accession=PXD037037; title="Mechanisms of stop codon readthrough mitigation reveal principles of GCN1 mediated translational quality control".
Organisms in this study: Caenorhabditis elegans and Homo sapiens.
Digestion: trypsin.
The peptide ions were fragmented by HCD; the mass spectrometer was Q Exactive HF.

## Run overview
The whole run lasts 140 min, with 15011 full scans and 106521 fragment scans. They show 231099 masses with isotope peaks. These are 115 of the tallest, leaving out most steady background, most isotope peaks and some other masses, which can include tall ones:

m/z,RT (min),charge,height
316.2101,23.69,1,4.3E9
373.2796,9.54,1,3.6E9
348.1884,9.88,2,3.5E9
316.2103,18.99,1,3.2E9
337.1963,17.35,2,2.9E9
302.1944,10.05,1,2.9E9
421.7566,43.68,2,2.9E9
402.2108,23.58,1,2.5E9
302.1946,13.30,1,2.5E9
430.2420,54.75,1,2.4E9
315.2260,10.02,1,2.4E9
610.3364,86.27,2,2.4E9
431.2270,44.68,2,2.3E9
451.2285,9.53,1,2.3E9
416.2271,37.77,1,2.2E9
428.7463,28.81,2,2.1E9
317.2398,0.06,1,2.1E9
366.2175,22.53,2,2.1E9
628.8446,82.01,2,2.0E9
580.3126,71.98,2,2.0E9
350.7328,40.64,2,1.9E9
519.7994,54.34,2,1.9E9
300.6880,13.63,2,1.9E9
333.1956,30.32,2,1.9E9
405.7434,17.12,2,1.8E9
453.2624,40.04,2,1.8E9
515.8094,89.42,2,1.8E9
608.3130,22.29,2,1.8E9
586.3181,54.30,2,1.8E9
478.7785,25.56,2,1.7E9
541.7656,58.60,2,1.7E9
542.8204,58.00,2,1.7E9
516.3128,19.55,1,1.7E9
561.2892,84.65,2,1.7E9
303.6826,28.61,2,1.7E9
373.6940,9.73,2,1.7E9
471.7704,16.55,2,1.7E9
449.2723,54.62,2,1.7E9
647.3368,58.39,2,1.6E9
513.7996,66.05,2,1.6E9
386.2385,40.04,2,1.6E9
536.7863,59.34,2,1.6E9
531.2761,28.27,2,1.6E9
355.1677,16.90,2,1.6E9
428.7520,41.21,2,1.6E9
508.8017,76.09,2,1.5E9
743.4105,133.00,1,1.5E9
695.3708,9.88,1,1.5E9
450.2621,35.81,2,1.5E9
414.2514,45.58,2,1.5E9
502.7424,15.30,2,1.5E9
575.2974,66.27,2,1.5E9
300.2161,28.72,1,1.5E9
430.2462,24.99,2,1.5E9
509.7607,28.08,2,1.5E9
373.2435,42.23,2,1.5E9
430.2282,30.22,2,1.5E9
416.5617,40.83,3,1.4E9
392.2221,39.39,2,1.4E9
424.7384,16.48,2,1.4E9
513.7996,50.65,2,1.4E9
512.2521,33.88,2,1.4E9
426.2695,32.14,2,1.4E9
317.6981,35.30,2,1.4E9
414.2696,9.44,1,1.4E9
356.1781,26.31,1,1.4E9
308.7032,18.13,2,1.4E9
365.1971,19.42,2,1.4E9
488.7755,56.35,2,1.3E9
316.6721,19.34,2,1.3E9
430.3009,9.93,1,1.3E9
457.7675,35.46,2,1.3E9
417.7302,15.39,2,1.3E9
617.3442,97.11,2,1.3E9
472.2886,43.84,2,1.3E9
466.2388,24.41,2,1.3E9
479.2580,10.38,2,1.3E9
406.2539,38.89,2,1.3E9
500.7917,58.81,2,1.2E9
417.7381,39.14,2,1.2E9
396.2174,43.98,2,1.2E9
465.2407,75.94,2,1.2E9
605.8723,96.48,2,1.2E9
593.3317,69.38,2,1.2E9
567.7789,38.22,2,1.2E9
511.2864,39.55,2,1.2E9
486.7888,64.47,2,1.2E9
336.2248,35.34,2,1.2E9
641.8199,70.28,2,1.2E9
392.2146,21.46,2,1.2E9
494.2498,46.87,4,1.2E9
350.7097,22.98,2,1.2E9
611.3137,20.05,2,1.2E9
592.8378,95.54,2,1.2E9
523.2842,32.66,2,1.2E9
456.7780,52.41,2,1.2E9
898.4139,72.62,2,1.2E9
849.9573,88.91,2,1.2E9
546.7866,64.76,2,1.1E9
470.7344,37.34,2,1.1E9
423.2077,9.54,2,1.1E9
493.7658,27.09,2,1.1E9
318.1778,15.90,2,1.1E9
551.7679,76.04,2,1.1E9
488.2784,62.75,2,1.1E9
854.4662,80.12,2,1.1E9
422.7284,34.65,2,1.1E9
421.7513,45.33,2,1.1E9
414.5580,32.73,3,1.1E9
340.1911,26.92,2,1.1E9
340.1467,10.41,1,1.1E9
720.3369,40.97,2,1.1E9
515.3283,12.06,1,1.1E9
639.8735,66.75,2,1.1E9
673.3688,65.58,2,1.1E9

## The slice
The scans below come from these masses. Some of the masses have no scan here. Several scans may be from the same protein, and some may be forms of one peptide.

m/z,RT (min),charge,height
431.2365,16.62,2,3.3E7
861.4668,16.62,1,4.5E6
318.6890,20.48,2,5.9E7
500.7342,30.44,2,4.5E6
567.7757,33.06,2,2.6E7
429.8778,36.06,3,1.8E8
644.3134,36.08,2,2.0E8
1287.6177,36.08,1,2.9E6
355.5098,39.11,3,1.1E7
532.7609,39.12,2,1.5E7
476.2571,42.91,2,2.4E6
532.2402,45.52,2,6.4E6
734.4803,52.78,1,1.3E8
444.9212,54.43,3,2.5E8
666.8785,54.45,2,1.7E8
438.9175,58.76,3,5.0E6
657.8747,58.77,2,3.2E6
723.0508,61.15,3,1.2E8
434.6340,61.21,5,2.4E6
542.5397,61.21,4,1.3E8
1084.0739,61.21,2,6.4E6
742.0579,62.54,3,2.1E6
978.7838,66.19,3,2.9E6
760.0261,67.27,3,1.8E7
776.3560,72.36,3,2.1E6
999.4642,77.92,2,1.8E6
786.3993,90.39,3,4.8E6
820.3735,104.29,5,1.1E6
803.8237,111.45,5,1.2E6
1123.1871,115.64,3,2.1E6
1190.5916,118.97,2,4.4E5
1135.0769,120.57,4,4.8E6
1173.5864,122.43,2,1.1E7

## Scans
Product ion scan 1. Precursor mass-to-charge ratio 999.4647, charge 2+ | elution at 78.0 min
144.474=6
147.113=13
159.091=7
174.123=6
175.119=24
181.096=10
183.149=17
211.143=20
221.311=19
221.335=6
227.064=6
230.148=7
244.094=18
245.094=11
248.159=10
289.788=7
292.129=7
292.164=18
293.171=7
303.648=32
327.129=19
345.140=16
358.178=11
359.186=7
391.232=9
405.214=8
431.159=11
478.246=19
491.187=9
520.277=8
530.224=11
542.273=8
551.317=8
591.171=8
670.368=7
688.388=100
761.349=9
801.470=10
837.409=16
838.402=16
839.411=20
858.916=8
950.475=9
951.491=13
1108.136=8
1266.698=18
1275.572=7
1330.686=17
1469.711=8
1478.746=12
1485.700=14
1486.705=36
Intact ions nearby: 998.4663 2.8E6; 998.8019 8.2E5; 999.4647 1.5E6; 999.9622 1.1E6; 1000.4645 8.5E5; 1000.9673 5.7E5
Peak annotations:
147.11 y1
227.06 b2-17
230.15 y2-18
244.09 b2
248.16 y2
327.13 b3-18
345.14 b3
359.19 y3-18
431.16 internal-PM(ox)AD
478.25 y4
491.19 b4-17
530.22 internal-PM(ox)ADV
670.37 y6-18
688.39 y6
801.47 y7
1266.70 y12-64
1330.69 y12
Sequences that fit: {"QDTYC(cam)PM(ox)ADVIPLTETK": "near certain"}

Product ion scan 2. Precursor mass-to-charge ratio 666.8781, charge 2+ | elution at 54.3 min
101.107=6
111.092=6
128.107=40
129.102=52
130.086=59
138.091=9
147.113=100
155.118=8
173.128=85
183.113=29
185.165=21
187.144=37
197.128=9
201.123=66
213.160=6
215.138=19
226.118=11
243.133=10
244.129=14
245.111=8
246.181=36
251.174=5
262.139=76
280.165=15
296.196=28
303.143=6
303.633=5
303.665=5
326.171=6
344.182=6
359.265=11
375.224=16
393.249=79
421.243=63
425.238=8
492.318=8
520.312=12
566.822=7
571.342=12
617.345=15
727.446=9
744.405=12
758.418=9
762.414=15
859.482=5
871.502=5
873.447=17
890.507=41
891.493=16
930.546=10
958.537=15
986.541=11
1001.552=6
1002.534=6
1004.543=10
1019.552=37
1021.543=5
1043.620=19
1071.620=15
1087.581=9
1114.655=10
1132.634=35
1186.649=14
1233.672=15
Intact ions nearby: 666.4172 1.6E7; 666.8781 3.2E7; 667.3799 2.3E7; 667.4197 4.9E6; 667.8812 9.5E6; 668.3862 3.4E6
Peak annotations:
101.11 Imm-K
129.10 y1-18
130.09 y1-17
147.11 y1
173.13 a2
183.11 b2-18
185.17 internal-VI-28
187.14 internal-TL-28
197.13 internal-PV
201.12 b2
213.16 internal-VI
215.14 internal-TL
243.13 internal-LE
244.13 y2-18
245.11 y2-17
262.14 y2
296.20 b3-18
326.17 internal-TLE-18
344.18 internal-TLE
375.22 y3
425.24 b4-18
566.82 y9^2+
571.34 y5
617.35 y10^2+
727.45 y6
744.41 b6-18
762.41 b6
890.51 y7
930.55 a8
958.54 b8
1001.55 y8-18
1002.53 y8-17
1019.55 y8
1043.62 a9
1071.62 b9
1132.63 y9
1186.65 b10
1233.67 y10
Sequences that fit: {"VTLEYRPVIDK": "near certain"}

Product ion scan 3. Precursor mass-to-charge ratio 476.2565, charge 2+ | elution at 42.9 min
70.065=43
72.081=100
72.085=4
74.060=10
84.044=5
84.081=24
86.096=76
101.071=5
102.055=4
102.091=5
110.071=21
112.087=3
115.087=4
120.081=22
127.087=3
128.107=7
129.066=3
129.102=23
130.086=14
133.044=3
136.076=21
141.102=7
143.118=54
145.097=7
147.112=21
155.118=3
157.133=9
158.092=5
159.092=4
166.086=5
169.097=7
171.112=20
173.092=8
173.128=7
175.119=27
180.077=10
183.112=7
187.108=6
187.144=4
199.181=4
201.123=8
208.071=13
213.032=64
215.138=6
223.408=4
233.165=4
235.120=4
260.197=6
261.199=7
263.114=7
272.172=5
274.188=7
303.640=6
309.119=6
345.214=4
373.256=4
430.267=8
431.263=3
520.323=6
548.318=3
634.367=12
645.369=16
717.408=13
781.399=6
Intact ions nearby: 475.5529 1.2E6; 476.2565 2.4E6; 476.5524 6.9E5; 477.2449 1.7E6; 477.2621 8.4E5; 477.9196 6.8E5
Peak annotations:
72.08 Imm-V
112.09 Imm-R-17
120.08 Imm-F
143.12 a2
158.09 y1-17
171.11 b2
175.12 y1
274.19 y2
373.26 y3
520.32 y4
634.37 y5
717.41 y6-64
781.40 y6
Sequences that fit: {"AVM(ox)NFVVR": "near certain"}

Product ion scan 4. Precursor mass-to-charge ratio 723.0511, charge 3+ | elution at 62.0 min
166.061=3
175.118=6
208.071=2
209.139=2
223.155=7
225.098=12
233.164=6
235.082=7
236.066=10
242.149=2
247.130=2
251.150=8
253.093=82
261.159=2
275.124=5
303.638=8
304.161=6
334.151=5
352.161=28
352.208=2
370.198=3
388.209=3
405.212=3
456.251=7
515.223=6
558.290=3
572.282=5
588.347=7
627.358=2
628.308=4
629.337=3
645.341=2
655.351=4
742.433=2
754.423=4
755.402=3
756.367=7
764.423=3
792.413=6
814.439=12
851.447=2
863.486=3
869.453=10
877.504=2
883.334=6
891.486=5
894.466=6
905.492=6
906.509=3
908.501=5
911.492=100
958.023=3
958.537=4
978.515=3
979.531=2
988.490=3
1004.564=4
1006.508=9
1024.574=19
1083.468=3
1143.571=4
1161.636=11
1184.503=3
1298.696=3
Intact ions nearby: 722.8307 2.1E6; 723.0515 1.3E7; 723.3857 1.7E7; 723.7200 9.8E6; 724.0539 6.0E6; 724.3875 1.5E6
Peak annotations:
175.12 y1
223.16 internal-LH-28
225.10 a2
235.08 b2-18
242.15 internal-LQ
247.13 internal-HH-28
251.15 internal-LH
253.09 b2
275.12 internal-HH
334.15 b3-18
352.16 b3
388.21 internal-LHH
405.21 internal-YLQ
456.25 y8^2+
515.22 b4
572.28 b9^2+
588.35 y5
628.31 b5
756.37 b6
814.44 y7
851.45 b7-18
869.45 b7
894.47 y8-17
908.50 y15^2+
911.49 y8
958.02 y16^2+
978.52 a8
988.49 b8-18
1006.51 b8
1024.57 y9
1143.57 b9
1161.64 y10
1298.70 y11
Sequences that fit: {"DHVYLQLHHLPPEQLATR": "near certain"}

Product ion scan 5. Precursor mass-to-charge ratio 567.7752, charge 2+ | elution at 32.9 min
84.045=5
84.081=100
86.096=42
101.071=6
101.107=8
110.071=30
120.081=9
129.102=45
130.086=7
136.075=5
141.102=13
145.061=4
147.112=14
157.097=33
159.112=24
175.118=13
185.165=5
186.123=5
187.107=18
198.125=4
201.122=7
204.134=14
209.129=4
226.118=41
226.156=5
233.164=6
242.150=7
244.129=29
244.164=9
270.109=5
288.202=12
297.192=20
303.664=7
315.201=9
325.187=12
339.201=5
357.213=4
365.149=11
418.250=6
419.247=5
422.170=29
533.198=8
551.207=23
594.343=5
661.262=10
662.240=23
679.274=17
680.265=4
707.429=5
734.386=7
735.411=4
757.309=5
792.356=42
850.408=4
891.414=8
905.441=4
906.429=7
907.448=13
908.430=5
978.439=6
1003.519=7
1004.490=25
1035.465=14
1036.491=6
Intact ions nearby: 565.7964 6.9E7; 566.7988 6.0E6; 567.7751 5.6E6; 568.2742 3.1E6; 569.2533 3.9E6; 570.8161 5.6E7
Peak annotations: none made
Sequences that fit: unassigned

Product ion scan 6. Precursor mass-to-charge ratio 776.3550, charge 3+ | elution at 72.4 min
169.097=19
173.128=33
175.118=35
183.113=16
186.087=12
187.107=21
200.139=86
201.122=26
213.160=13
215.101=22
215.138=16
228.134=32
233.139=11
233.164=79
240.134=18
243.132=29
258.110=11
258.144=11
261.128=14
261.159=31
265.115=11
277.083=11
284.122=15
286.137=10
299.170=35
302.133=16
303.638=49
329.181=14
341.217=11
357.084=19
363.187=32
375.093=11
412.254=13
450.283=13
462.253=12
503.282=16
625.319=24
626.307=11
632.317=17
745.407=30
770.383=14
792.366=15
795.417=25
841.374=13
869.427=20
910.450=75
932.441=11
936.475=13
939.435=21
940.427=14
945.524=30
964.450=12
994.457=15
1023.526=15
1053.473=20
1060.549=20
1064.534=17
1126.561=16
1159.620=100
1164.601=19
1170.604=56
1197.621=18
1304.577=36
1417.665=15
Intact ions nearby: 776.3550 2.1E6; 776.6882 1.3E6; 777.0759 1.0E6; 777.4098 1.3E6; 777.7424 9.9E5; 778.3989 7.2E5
Peak annotations:
175.12 y1
200.14 a2
228.13 b2
284.12 internal-EAT-18
299.17 b3
302.13 internal-EAT
792.37 y6
939.44 y7
1053.47 y8
1304.58 y10
1417.67 y11
Sequences that fit: {"NLAM(ox)EATYINHNFSQ(deam)QC(cam)LR": "toss-up", "NLAM(ox)EATYINHNFSQQ(deam)C(cam)LR": "toss-up"}
The doubt is over which residue is modified.

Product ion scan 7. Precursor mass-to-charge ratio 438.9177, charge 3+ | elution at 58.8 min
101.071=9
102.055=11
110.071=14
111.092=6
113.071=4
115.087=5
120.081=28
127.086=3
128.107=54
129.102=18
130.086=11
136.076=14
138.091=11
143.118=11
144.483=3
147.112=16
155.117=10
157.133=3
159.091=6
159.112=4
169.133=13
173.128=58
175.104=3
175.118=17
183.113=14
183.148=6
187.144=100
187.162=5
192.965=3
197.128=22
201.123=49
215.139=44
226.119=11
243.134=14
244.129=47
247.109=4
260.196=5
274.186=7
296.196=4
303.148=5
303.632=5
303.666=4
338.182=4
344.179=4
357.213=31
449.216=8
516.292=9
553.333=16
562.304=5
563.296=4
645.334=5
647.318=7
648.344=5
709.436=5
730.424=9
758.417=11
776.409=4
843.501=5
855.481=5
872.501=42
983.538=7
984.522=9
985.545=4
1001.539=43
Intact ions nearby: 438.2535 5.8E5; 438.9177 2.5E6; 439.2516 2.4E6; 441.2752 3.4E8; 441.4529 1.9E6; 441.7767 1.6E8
Relative to scan 2, the neutral mass is about 18.01 Da lighter. Recurring here: that scan's b2 and y1. Moved by the same mass: that scan's y2 to 244.13, y3 to 357.21, y5 to 553.33, y6 to 709.44, y7 to 872.50.
Peak annotations:
102.06 Imm-E
129.10 y1-18
130.09 y1-17
136.08 Imm-Y
147.11 y1
169.13 internal-PV-28
173.13 a2
183.11 b2-18
187.14 internal-TL-28
197.13 internal-PV
201.12 b2
215.14 internal-TL
226.12 y2-18
243.13 internal-LE
244.13 y2
296.20 b3-18
344.18 internal-TLE
357.21 y3
449.22 internal-EYR
516.29 internal-YRPV
553.33 y5
709.44 y6
872.50 y7
983.54 y8-18
984.52 y8-17
1001.54 y8
Sequences that fit: {"VTLEYRPVID(-h2o)K": "very likely"}

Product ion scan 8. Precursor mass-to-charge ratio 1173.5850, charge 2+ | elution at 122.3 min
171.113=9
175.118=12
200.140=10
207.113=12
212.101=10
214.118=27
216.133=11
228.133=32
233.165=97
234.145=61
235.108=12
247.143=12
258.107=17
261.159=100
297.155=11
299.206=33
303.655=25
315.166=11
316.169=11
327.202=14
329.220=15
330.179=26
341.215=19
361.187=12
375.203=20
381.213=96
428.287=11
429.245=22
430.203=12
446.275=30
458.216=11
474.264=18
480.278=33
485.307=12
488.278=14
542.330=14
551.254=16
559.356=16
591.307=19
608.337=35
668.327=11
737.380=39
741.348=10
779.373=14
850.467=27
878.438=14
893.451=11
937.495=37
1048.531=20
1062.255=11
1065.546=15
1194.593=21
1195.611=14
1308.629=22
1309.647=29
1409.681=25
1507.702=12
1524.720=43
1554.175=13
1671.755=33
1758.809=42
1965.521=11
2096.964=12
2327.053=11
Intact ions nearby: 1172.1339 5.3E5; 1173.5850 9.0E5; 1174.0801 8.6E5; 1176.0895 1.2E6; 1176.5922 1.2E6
Peak annotations: none made
Sequences that fit: no confident match

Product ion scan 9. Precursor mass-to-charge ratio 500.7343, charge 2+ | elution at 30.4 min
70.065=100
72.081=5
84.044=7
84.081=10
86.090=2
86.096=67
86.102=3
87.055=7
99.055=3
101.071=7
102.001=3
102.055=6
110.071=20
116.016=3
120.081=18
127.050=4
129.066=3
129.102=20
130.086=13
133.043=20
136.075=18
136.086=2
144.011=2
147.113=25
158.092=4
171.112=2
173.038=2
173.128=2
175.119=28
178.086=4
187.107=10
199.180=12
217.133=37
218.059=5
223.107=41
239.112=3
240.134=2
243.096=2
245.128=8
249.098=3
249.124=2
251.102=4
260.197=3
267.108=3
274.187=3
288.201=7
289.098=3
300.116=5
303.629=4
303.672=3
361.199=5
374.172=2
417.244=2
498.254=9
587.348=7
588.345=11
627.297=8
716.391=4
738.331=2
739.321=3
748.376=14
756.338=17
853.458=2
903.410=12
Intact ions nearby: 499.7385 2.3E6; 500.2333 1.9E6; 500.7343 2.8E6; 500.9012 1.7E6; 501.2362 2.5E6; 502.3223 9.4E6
Peak annotations:
70.07 Imm-P
84.04 Imm-E-18
102.06 Imm-E
110.07 Imm-H
120.08 Imm-F
158.09 y1-17
175.12 y1
217.13 a2
239.11 internal-EH-28
245.13 b2
249.10 internal-EH-18
267.11 internal-EH
361.20 y2
374.17 b3
498.25 y3
627.30 y4
738.33 y5-18
739.32 y5-17
756.34 y5
903.41 y6
Sequences that fit: {"PFEEHWR": "near certain"}

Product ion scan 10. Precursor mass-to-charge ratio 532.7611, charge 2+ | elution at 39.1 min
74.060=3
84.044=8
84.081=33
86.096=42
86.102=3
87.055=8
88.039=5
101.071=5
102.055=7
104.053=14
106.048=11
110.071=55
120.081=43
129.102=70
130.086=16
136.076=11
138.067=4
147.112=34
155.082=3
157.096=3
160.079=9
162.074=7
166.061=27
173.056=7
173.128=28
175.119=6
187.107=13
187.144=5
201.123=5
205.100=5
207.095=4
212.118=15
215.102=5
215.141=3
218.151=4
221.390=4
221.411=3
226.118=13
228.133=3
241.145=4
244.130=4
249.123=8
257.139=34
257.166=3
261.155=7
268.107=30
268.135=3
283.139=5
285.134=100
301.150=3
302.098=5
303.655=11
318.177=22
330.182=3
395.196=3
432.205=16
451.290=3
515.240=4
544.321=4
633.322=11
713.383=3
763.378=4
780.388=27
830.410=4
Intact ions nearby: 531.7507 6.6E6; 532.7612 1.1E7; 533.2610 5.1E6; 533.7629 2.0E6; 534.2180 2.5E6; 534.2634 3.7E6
Peak annotations:
74.06 Imm-T
84.08 Imm-K-17
87.06 Imm-N
88.04 Imm-D
110.07 Imm-H
120.08 Imm-F
129.10 y1-18
130.09 y1-17
147.11 y1
173.06 internal-DG
173.13 internal-TV-28
187.11 internal-VD-28
201.12 internal-TV
215.10 internal-VD
244.13 y2-17
249.12 internal-FT
257.14 a2
261.16 y2
285.13 b2
301.15 y3-17
318.18 y3
432.21 b3
515.24 b4-18
633.32 y6
780.39 y7
Sequences that fit: {"FHFTVDGNK": "near certain"}

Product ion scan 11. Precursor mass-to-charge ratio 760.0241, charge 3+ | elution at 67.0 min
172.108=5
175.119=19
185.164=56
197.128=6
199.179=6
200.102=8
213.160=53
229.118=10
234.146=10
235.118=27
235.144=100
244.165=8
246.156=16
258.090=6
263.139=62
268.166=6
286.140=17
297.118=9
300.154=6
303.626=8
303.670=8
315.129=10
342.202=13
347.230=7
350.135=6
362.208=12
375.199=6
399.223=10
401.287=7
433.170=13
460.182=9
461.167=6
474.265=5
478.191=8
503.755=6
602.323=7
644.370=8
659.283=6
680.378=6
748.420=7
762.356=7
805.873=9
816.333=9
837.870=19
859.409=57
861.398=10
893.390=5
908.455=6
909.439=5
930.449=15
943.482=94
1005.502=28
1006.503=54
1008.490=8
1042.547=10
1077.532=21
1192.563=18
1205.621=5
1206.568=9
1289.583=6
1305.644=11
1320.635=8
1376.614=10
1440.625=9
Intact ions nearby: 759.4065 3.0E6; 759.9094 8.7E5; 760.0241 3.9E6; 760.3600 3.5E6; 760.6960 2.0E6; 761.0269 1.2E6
Peak annotations:
175.12 y1
235.14 a2
246.16 y2
263.14 b2
300.15 internal-VEA
342.20 internal-VIE
362.21 b3
375.20 y3
474.27 y4
602.32 y5
762.36 y6
805.87 y14-64^2+
837.87 y14^2+
859.41 y7
893.39 y15-18^2+
930.45 y8
1206.57 y10
1440.63 y12
Sequences that fit: {"VYVIEPHSM(ox)EFAPC(cam)QVEAR": "near certain"}
Probable second peptide in the scan: QADYVPSDQDLLR, charge 2, m/z 760.37; its peaks: b2 200.10, b3 315.13, y3 401.29, b4 478.19, y5 644.37, y8 943.48, y9 1042.55, y10 1205.62, y11 1320.64

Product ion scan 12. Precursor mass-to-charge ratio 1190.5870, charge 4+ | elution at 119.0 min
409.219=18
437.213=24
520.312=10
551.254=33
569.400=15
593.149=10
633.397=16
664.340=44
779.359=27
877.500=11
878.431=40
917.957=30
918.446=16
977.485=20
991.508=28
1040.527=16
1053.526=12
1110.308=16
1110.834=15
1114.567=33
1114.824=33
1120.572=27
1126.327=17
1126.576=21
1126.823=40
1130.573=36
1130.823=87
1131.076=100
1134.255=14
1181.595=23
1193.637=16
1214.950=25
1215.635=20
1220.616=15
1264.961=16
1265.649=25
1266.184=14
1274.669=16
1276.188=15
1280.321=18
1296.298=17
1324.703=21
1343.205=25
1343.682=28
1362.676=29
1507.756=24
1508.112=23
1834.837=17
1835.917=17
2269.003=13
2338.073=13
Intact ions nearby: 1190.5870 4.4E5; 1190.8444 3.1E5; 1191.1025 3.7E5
Peak annotations: none made
Sequences that fit: unidentified

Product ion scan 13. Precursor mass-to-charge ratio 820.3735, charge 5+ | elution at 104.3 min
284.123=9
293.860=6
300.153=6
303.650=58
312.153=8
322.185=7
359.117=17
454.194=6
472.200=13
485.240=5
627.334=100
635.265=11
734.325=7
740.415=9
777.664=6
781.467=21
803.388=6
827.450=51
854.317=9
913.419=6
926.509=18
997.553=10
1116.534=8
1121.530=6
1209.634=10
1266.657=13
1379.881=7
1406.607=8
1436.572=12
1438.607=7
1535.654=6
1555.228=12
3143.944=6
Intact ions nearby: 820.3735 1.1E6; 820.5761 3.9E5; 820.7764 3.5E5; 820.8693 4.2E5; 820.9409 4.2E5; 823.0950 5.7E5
Peak annotations:
284.12 internal-PDA
300.15 internal-ADL
322.19 y2
359.12 b4
454.19 b5-18
472.20 b5
627.33 y5
635.27 b6
734.33 b7
740.42 y6
827.45 y7
926.51 y8
997.55 y9
1121.53 y31^3+
1209.63 y11
1266.66 y12
1406.61 b26-18^2+
Sequences that fit: {"GDADLYVSASSLHPSFDDYELQSATC(cam)GPDAVSIPAHFR isolated at M+2": "toss-up", "GDADLYVSASSLHPSFDDYELQ(deam)SATC(cam)GPDAVSIPAHFR isolated at M+1": "toss-up"}
A deamidated peptide is hard to tell from a heavier isotope of the unmodified one.

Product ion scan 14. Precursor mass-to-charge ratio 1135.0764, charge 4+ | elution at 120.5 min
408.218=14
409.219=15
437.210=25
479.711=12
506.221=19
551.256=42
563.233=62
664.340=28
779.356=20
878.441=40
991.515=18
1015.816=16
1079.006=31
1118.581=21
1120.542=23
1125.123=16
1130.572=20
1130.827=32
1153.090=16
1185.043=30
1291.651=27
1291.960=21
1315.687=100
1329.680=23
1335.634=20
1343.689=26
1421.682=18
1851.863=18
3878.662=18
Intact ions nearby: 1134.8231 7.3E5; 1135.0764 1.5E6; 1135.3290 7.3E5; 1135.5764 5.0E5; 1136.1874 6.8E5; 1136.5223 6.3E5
Peak annotations: none made
Sequences that fit: no confident match

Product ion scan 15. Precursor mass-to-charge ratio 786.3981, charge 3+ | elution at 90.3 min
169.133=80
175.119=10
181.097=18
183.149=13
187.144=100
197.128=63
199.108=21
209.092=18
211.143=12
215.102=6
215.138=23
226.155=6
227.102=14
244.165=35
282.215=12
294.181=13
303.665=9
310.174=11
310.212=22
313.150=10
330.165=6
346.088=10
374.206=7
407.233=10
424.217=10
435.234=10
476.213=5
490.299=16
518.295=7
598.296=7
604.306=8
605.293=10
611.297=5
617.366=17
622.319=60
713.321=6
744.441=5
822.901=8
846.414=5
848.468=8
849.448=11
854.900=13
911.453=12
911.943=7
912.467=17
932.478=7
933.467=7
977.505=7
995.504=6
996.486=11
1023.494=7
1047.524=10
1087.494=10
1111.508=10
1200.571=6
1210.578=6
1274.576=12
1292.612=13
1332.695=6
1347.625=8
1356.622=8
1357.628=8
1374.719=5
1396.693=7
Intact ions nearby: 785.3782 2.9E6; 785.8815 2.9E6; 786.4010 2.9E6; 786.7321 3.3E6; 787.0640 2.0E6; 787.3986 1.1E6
Peak annotations:
199.11 a2
209.09 b2-18
227.10 b2
310.17 y2
310.21 internal-IPV
313.15 internal-PTN
424.22 y3
435.23 internal-PTVH
476.21 internal-PTNY
518.30 b5-18
598.30 internal-PTVHY
604.31 y5-18
605.29 y5-17
622.32 y5
713.32 internal-PTVHYN(deam)
822.90 y15-64^2+
849.45 y8
854.90 y15^2+
911.45 y16^2+
932.48 y9-64
996.49 y9
1111.51 y10
1210.58 y11-64
1274.58 y11
1347.63 y12-64
Sequences that fit: {"EPIPVLPTVHYN(deam)M(ox)GGIPTNYK": "near certain"}

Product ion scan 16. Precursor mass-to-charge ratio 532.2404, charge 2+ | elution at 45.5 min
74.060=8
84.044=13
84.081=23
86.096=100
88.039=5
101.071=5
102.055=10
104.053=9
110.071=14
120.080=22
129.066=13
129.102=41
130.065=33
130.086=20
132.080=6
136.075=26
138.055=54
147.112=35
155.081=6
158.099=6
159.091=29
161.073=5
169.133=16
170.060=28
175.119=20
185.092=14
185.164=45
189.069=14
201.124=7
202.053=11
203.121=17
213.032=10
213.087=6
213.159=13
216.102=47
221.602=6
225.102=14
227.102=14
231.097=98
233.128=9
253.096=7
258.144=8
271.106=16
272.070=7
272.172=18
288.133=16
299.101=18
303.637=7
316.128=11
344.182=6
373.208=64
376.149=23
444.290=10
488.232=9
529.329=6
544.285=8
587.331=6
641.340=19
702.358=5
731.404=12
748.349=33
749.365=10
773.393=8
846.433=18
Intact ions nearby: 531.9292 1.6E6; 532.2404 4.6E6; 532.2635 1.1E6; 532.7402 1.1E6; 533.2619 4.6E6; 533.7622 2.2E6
Peak annotations:
84.04 Imm-E-18
84.08 Imm-K-17
88.04 Imm-D
102.06 Imm-E
129.10 y1-18
130.09 y1-17
136.08 Imm-Y
147.11 y1
159.09 Imm-W
258.14 y2-18
288.13 a2
316.13 b2
373.21 y3
376.15 internal-PYD
488.23 y4
748.35 y6
Sequences that fit: {"WEPYDPEK": "near certain"}

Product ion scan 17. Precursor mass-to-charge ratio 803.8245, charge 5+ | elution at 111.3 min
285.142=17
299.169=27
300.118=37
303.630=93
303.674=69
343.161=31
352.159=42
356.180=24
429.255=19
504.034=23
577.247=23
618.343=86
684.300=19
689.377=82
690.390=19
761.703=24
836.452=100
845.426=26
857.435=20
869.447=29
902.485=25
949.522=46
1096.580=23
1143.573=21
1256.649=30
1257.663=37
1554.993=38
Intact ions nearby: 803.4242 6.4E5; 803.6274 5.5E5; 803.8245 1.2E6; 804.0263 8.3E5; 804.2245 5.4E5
Peak annotations:
343.16 internal-AGVD
352.16 b3
618.34 y6
689.38 y7
836.45 y8
845.43 b14-18^2+
869.45 b7
949.52 y9
1096.58 y10
1143.57 b9
1256.65 b10
1257.66 b10 iso1
Sequences that fit: {"DHVYLQLHHLPPEQLATRLPGISETAM(ox)IFAGVDVTK isolated at M+2": "very likely"}

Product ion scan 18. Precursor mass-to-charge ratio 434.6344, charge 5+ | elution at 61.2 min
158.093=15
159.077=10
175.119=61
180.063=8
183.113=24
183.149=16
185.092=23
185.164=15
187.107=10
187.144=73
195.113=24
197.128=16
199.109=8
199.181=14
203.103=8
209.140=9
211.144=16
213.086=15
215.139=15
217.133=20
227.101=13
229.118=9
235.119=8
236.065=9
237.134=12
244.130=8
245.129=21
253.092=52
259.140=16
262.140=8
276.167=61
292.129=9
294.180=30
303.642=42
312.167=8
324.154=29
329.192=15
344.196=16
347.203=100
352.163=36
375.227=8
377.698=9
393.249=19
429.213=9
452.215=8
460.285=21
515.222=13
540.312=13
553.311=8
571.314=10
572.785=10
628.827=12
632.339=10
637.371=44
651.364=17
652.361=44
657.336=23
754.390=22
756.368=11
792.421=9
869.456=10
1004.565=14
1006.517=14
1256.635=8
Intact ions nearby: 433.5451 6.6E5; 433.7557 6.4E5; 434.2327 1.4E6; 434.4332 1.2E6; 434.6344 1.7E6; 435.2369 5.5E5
Peak annotations:
158.09 y1-17
175.12 y1
253.09 b2
259.14 y2-17
276.17 y2
324.15 internal-PPE
329.19 y3-18
347.20 y3
352.16 b3
452.22 internal-PPEQ
460.29 y4
515.22 b4
571.31 y5-17
628.83 b10^2+
756.37 b6
869.46 b7
1006.52 b8
1256.64 b10
Sequences that fit: {"DHVYLQLHHLPPEQLATR isolated at M+2": "near certain"}

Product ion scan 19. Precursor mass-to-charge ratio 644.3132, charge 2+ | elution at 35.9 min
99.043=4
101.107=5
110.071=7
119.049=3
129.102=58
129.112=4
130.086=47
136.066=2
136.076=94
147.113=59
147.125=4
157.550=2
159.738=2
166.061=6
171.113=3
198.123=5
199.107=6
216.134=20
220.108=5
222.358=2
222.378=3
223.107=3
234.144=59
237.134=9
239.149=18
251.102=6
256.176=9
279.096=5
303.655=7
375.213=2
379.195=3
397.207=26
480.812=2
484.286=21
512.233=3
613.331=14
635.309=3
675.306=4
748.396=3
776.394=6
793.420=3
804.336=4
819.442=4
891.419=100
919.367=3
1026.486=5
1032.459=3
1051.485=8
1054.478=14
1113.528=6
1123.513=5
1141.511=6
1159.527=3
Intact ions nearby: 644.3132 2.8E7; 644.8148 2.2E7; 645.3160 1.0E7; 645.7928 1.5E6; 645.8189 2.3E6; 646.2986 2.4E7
Peak annotations:
101.11 Imm-K
129.10 y1-18
129.11 Imm-R
130.09 y1-17
136.08 Imm-Y
147.11 y1
216.13 y2-18
223.11 internal-YS-28
234.14 y2
239.15 b2-17
251.10 internal-YS
256.18 b2
279.10 internal-YD
379.20 y3-18
397.21 y3
484.29 b4
512.23 y4
613.33 b5
635.31 parent-18^2+
675.31 y5
748.40 a6
776.39 b6
804.34 y6
891.42 b7
919.37 y7
1026.49 a8
1032.46 y8
1054.48 b8
1123.51 b9-18
1141.51 b9
Sequences that fit: {"VRIDEYDYSK": "near certain"}

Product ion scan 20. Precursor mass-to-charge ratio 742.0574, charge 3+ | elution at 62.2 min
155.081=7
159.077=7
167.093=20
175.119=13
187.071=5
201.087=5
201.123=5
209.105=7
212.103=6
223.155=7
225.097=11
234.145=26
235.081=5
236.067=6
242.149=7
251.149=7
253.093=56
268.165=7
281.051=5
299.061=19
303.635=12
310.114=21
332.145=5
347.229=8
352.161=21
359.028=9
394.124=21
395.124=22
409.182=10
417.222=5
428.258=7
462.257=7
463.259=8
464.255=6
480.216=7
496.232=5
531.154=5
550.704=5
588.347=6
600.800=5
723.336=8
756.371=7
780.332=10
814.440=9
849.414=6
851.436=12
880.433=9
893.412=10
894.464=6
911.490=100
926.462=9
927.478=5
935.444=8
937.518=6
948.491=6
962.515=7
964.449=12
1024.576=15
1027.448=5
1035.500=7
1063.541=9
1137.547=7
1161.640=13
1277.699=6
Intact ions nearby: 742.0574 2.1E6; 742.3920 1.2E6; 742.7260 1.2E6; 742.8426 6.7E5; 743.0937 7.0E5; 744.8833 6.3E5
Relative to scan 4, the neutral mass is about 57.02 Da heavier. The peaks in common include that scan's b3, b6, y1, y5, y7, y8, y9 and y10. Moved by the same mass, divided by the ion's charge: that scan's b8 to 1063.54, b9^2+ to 600.80.
Peak annotations:
175.12 y1
223.16 internal-HL-28
225.10 a2
235.08 b2-18
242.15 internal-LQ
251.15 internal-HL
253.09 b2
332.15 internal-H(cam)H
352.16 b3
588.35 y5
600.80 b9^2+
756.37 b6
814.44 y7
851.44 b7-18
894.46 y8-17
911.49 y8
1024.58 y9
1063.54 b8
1161.64 y10
Sequences that fit: {"DHVYLQLH(cam)HLPPEQLATR": "likely"}

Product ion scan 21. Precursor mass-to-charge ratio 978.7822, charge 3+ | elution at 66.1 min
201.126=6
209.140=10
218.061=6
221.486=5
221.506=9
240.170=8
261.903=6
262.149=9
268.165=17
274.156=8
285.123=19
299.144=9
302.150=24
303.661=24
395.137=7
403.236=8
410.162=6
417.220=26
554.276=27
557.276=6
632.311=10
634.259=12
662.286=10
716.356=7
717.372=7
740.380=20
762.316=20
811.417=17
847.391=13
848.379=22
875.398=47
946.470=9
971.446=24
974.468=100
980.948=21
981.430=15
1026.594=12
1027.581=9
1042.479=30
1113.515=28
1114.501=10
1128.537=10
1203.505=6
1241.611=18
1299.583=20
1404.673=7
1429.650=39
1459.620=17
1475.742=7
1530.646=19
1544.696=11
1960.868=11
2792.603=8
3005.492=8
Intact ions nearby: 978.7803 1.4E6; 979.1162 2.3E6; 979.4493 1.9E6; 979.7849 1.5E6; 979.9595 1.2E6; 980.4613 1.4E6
Peak annotations:
209.14 a2
268.17 internal-PGL
395.14 internal-YAC(cam)
417.22 y4
554.28 y5
634.26 b6
740.38 y7
762.32 b7
811.42 y8
875.40 b8
946.47 a9
971.45 y9
974.47 b9
980.95 y19^2+
1042.48 y10
1113.52 y11
1128.54 b11
1241.61 b12
1299.58 y13
1404.67 b13
1459.62 y14
1475.74 b14
1530.65 y15
1960.87 y19
Sequences that fit: {"HVN(-nh3)GQDQIVPGLYAC(cam)GEAAC(cam)ASVHGANR": "toss-up", "HVNGQ(-nh3)DQIVPGLYAC(cam)GEAAC(cam)ASVHGANR": "long shot"}
The doubt is over which residue is modified.

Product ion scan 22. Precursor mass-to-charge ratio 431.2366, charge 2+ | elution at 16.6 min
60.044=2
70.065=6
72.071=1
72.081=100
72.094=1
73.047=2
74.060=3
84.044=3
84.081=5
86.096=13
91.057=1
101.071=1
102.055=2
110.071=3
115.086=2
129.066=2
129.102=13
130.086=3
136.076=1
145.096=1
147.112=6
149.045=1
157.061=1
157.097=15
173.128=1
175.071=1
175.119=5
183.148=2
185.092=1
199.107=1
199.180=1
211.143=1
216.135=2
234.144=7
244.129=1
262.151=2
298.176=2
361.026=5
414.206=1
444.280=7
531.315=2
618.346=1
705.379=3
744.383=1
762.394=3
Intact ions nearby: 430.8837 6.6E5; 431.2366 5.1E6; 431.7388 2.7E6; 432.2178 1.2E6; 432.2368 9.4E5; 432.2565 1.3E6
Peak annotations:
60.04 Imm-S
70.07 Imm-P
72.08 Imm-V
84.08 Imm-K-17
86.10 Imm-L/I
129.10 a2
130.09 y1-17
147.11 y1
157.06 internal-SS-18
157.10 b2
175.07 internal-SS
183.15 internal-PI-28
185.09 internal-SP
211.14 internal-PI
216.14 a3
234.14 y2
244.13 b3
298.18 internal-SPI
444.28 y4
531.32 y5
618.35 y6
705.38 y7
744.38 y8-18
762.39 y8
Sequences that fit: {"VGSSSPISK": "near certain"}

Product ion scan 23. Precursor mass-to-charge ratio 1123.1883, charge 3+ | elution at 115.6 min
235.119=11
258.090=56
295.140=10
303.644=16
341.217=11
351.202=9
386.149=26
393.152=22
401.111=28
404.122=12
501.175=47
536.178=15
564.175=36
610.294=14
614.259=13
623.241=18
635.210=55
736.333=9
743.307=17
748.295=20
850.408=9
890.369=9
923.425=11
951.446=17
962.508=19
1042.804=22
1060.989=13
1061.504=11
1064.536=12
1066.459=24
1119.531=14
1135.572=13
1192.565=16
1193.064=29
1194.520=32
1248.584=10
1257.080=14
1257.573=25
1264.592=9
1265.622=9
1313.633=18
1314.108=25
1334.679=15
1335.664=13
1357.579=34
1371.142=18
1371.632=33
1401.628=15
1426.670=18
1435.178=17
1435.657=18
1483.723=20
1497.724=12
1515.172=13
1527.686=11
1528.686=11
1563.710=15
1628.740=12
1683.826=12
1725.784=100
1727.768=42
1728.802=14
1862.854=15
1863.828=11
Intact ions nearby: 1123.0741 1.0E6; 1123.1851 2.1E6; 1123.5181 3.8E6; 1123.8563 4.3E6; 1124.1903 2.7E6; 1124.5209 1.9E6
Peak annotations: none made
Sequences that fit: no peptide assigned

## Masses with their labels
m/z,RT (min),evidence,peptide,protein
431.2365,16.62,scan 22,VGSSSPISK,TMEM186
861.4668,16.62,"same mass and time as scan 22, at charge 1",VGSSSPISK,TMEM186
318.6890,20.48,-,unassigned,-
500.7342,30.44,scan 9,PFEEHWR,SDHA
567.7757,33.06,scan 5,unassigned,-
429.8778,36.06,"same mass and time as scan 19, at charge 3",VRIDEYDYSK,SDHA
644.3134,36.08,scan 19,VRIDEYDYSK,SDHA
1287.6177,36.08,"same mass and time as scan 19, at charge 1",VRIDEYDYSK,SDHA
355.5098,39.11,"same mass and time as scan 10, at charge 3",FHFTVDGNK,SDHA
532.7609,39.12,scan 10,FHFTVDGNK,SDHA
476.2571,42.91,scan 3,AVM(ox)NFVVR,PLOD3
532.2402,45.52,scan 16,WEPYDPEK,FAM50A
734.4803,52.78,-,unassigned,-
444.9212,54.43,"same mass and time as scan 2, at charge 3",VTLEYRPVIDK,SDHA
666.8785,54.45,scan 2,VTLEYRPVIDK,SDHA
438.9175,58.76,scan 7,VTLEYRPVID(-h2o)K,SDHA
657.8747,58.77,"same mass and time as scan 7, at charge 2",VTLEYRPVID(-h2o)K,SDHA
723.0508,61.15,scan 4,DHVYLQLHHLPPEQLATR,SDHA
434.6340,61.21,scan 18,DHVYLQLHHLPPEQLATR isolated at M+2,SDHA
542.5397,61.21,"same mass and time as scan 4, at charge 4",DHVYLQLHHLPPEQLATR,SDHA
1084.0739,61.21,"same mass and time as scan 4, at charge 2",DHVYLQLHHLPPEQLATR,SDHA
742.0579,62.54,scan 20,DHVYLQLH(cam)HLPPEQLATR (uncertain),"SDHA, if the peptide is right"
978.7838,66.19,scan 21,HVN(-nh3)GQDQIVPGLYAC(cam)GEAAC(cam)ASVHGANR (only a guess),"SDHA, if the peptide is right"
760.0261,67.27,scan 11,VYVIEPHSM(ox)EFAPC(cam)QVEAR,NUP210
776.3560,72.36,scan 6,NLAM(ox)EATYINHNFSQ(deam)QC(cam)LR (site uncertain),EIF3D
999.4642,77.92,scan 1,QDTYC(cam)PM(ox)ADVIPLTETK,TMEM186
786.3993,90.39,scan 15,EPIPVLPTVHYN(deam)M(ox)GGIPTNYK,SDHA
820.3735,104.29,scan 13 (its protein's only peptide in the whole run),GDADLYVSASSLHPSFDDYELQSATC(cam)GPDAVSIPAHFR isolated at M+2 (uncertain),C6orf120 (rests on one peptide)
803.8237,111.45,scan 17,DHVYLQLHHLPPEQLATRLPGISETAM(ox)IFAGVDVTK isolated at M+2,SDHA
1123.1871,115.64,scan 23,unassigned,-
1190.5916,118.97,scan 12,unassigned,-
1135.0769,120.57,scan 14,unassigned,-
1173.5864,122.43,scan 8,unassigned,-

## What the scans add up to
- Scans 1 and 22: 2 peptides of Transmembrane protein 186 (TMEM186, Q96B77, Homo sapiens). These scans cover residues 37-45 and 152-168 of its 213 residues.
- Scans 2, 4, 7, 9, 10, 15, 17, 18 and 19: 7 peptides of Succinate dehydrogenase [ubiquinone] flavoprotein subunit, mitochondrial (SDHA, P31040, Homo sapiens). These scans cover residues 33-41, 362-418, 599-608, 617-623 and 637-647 of its 664 residues. Scans 20 and 21 may belong here too.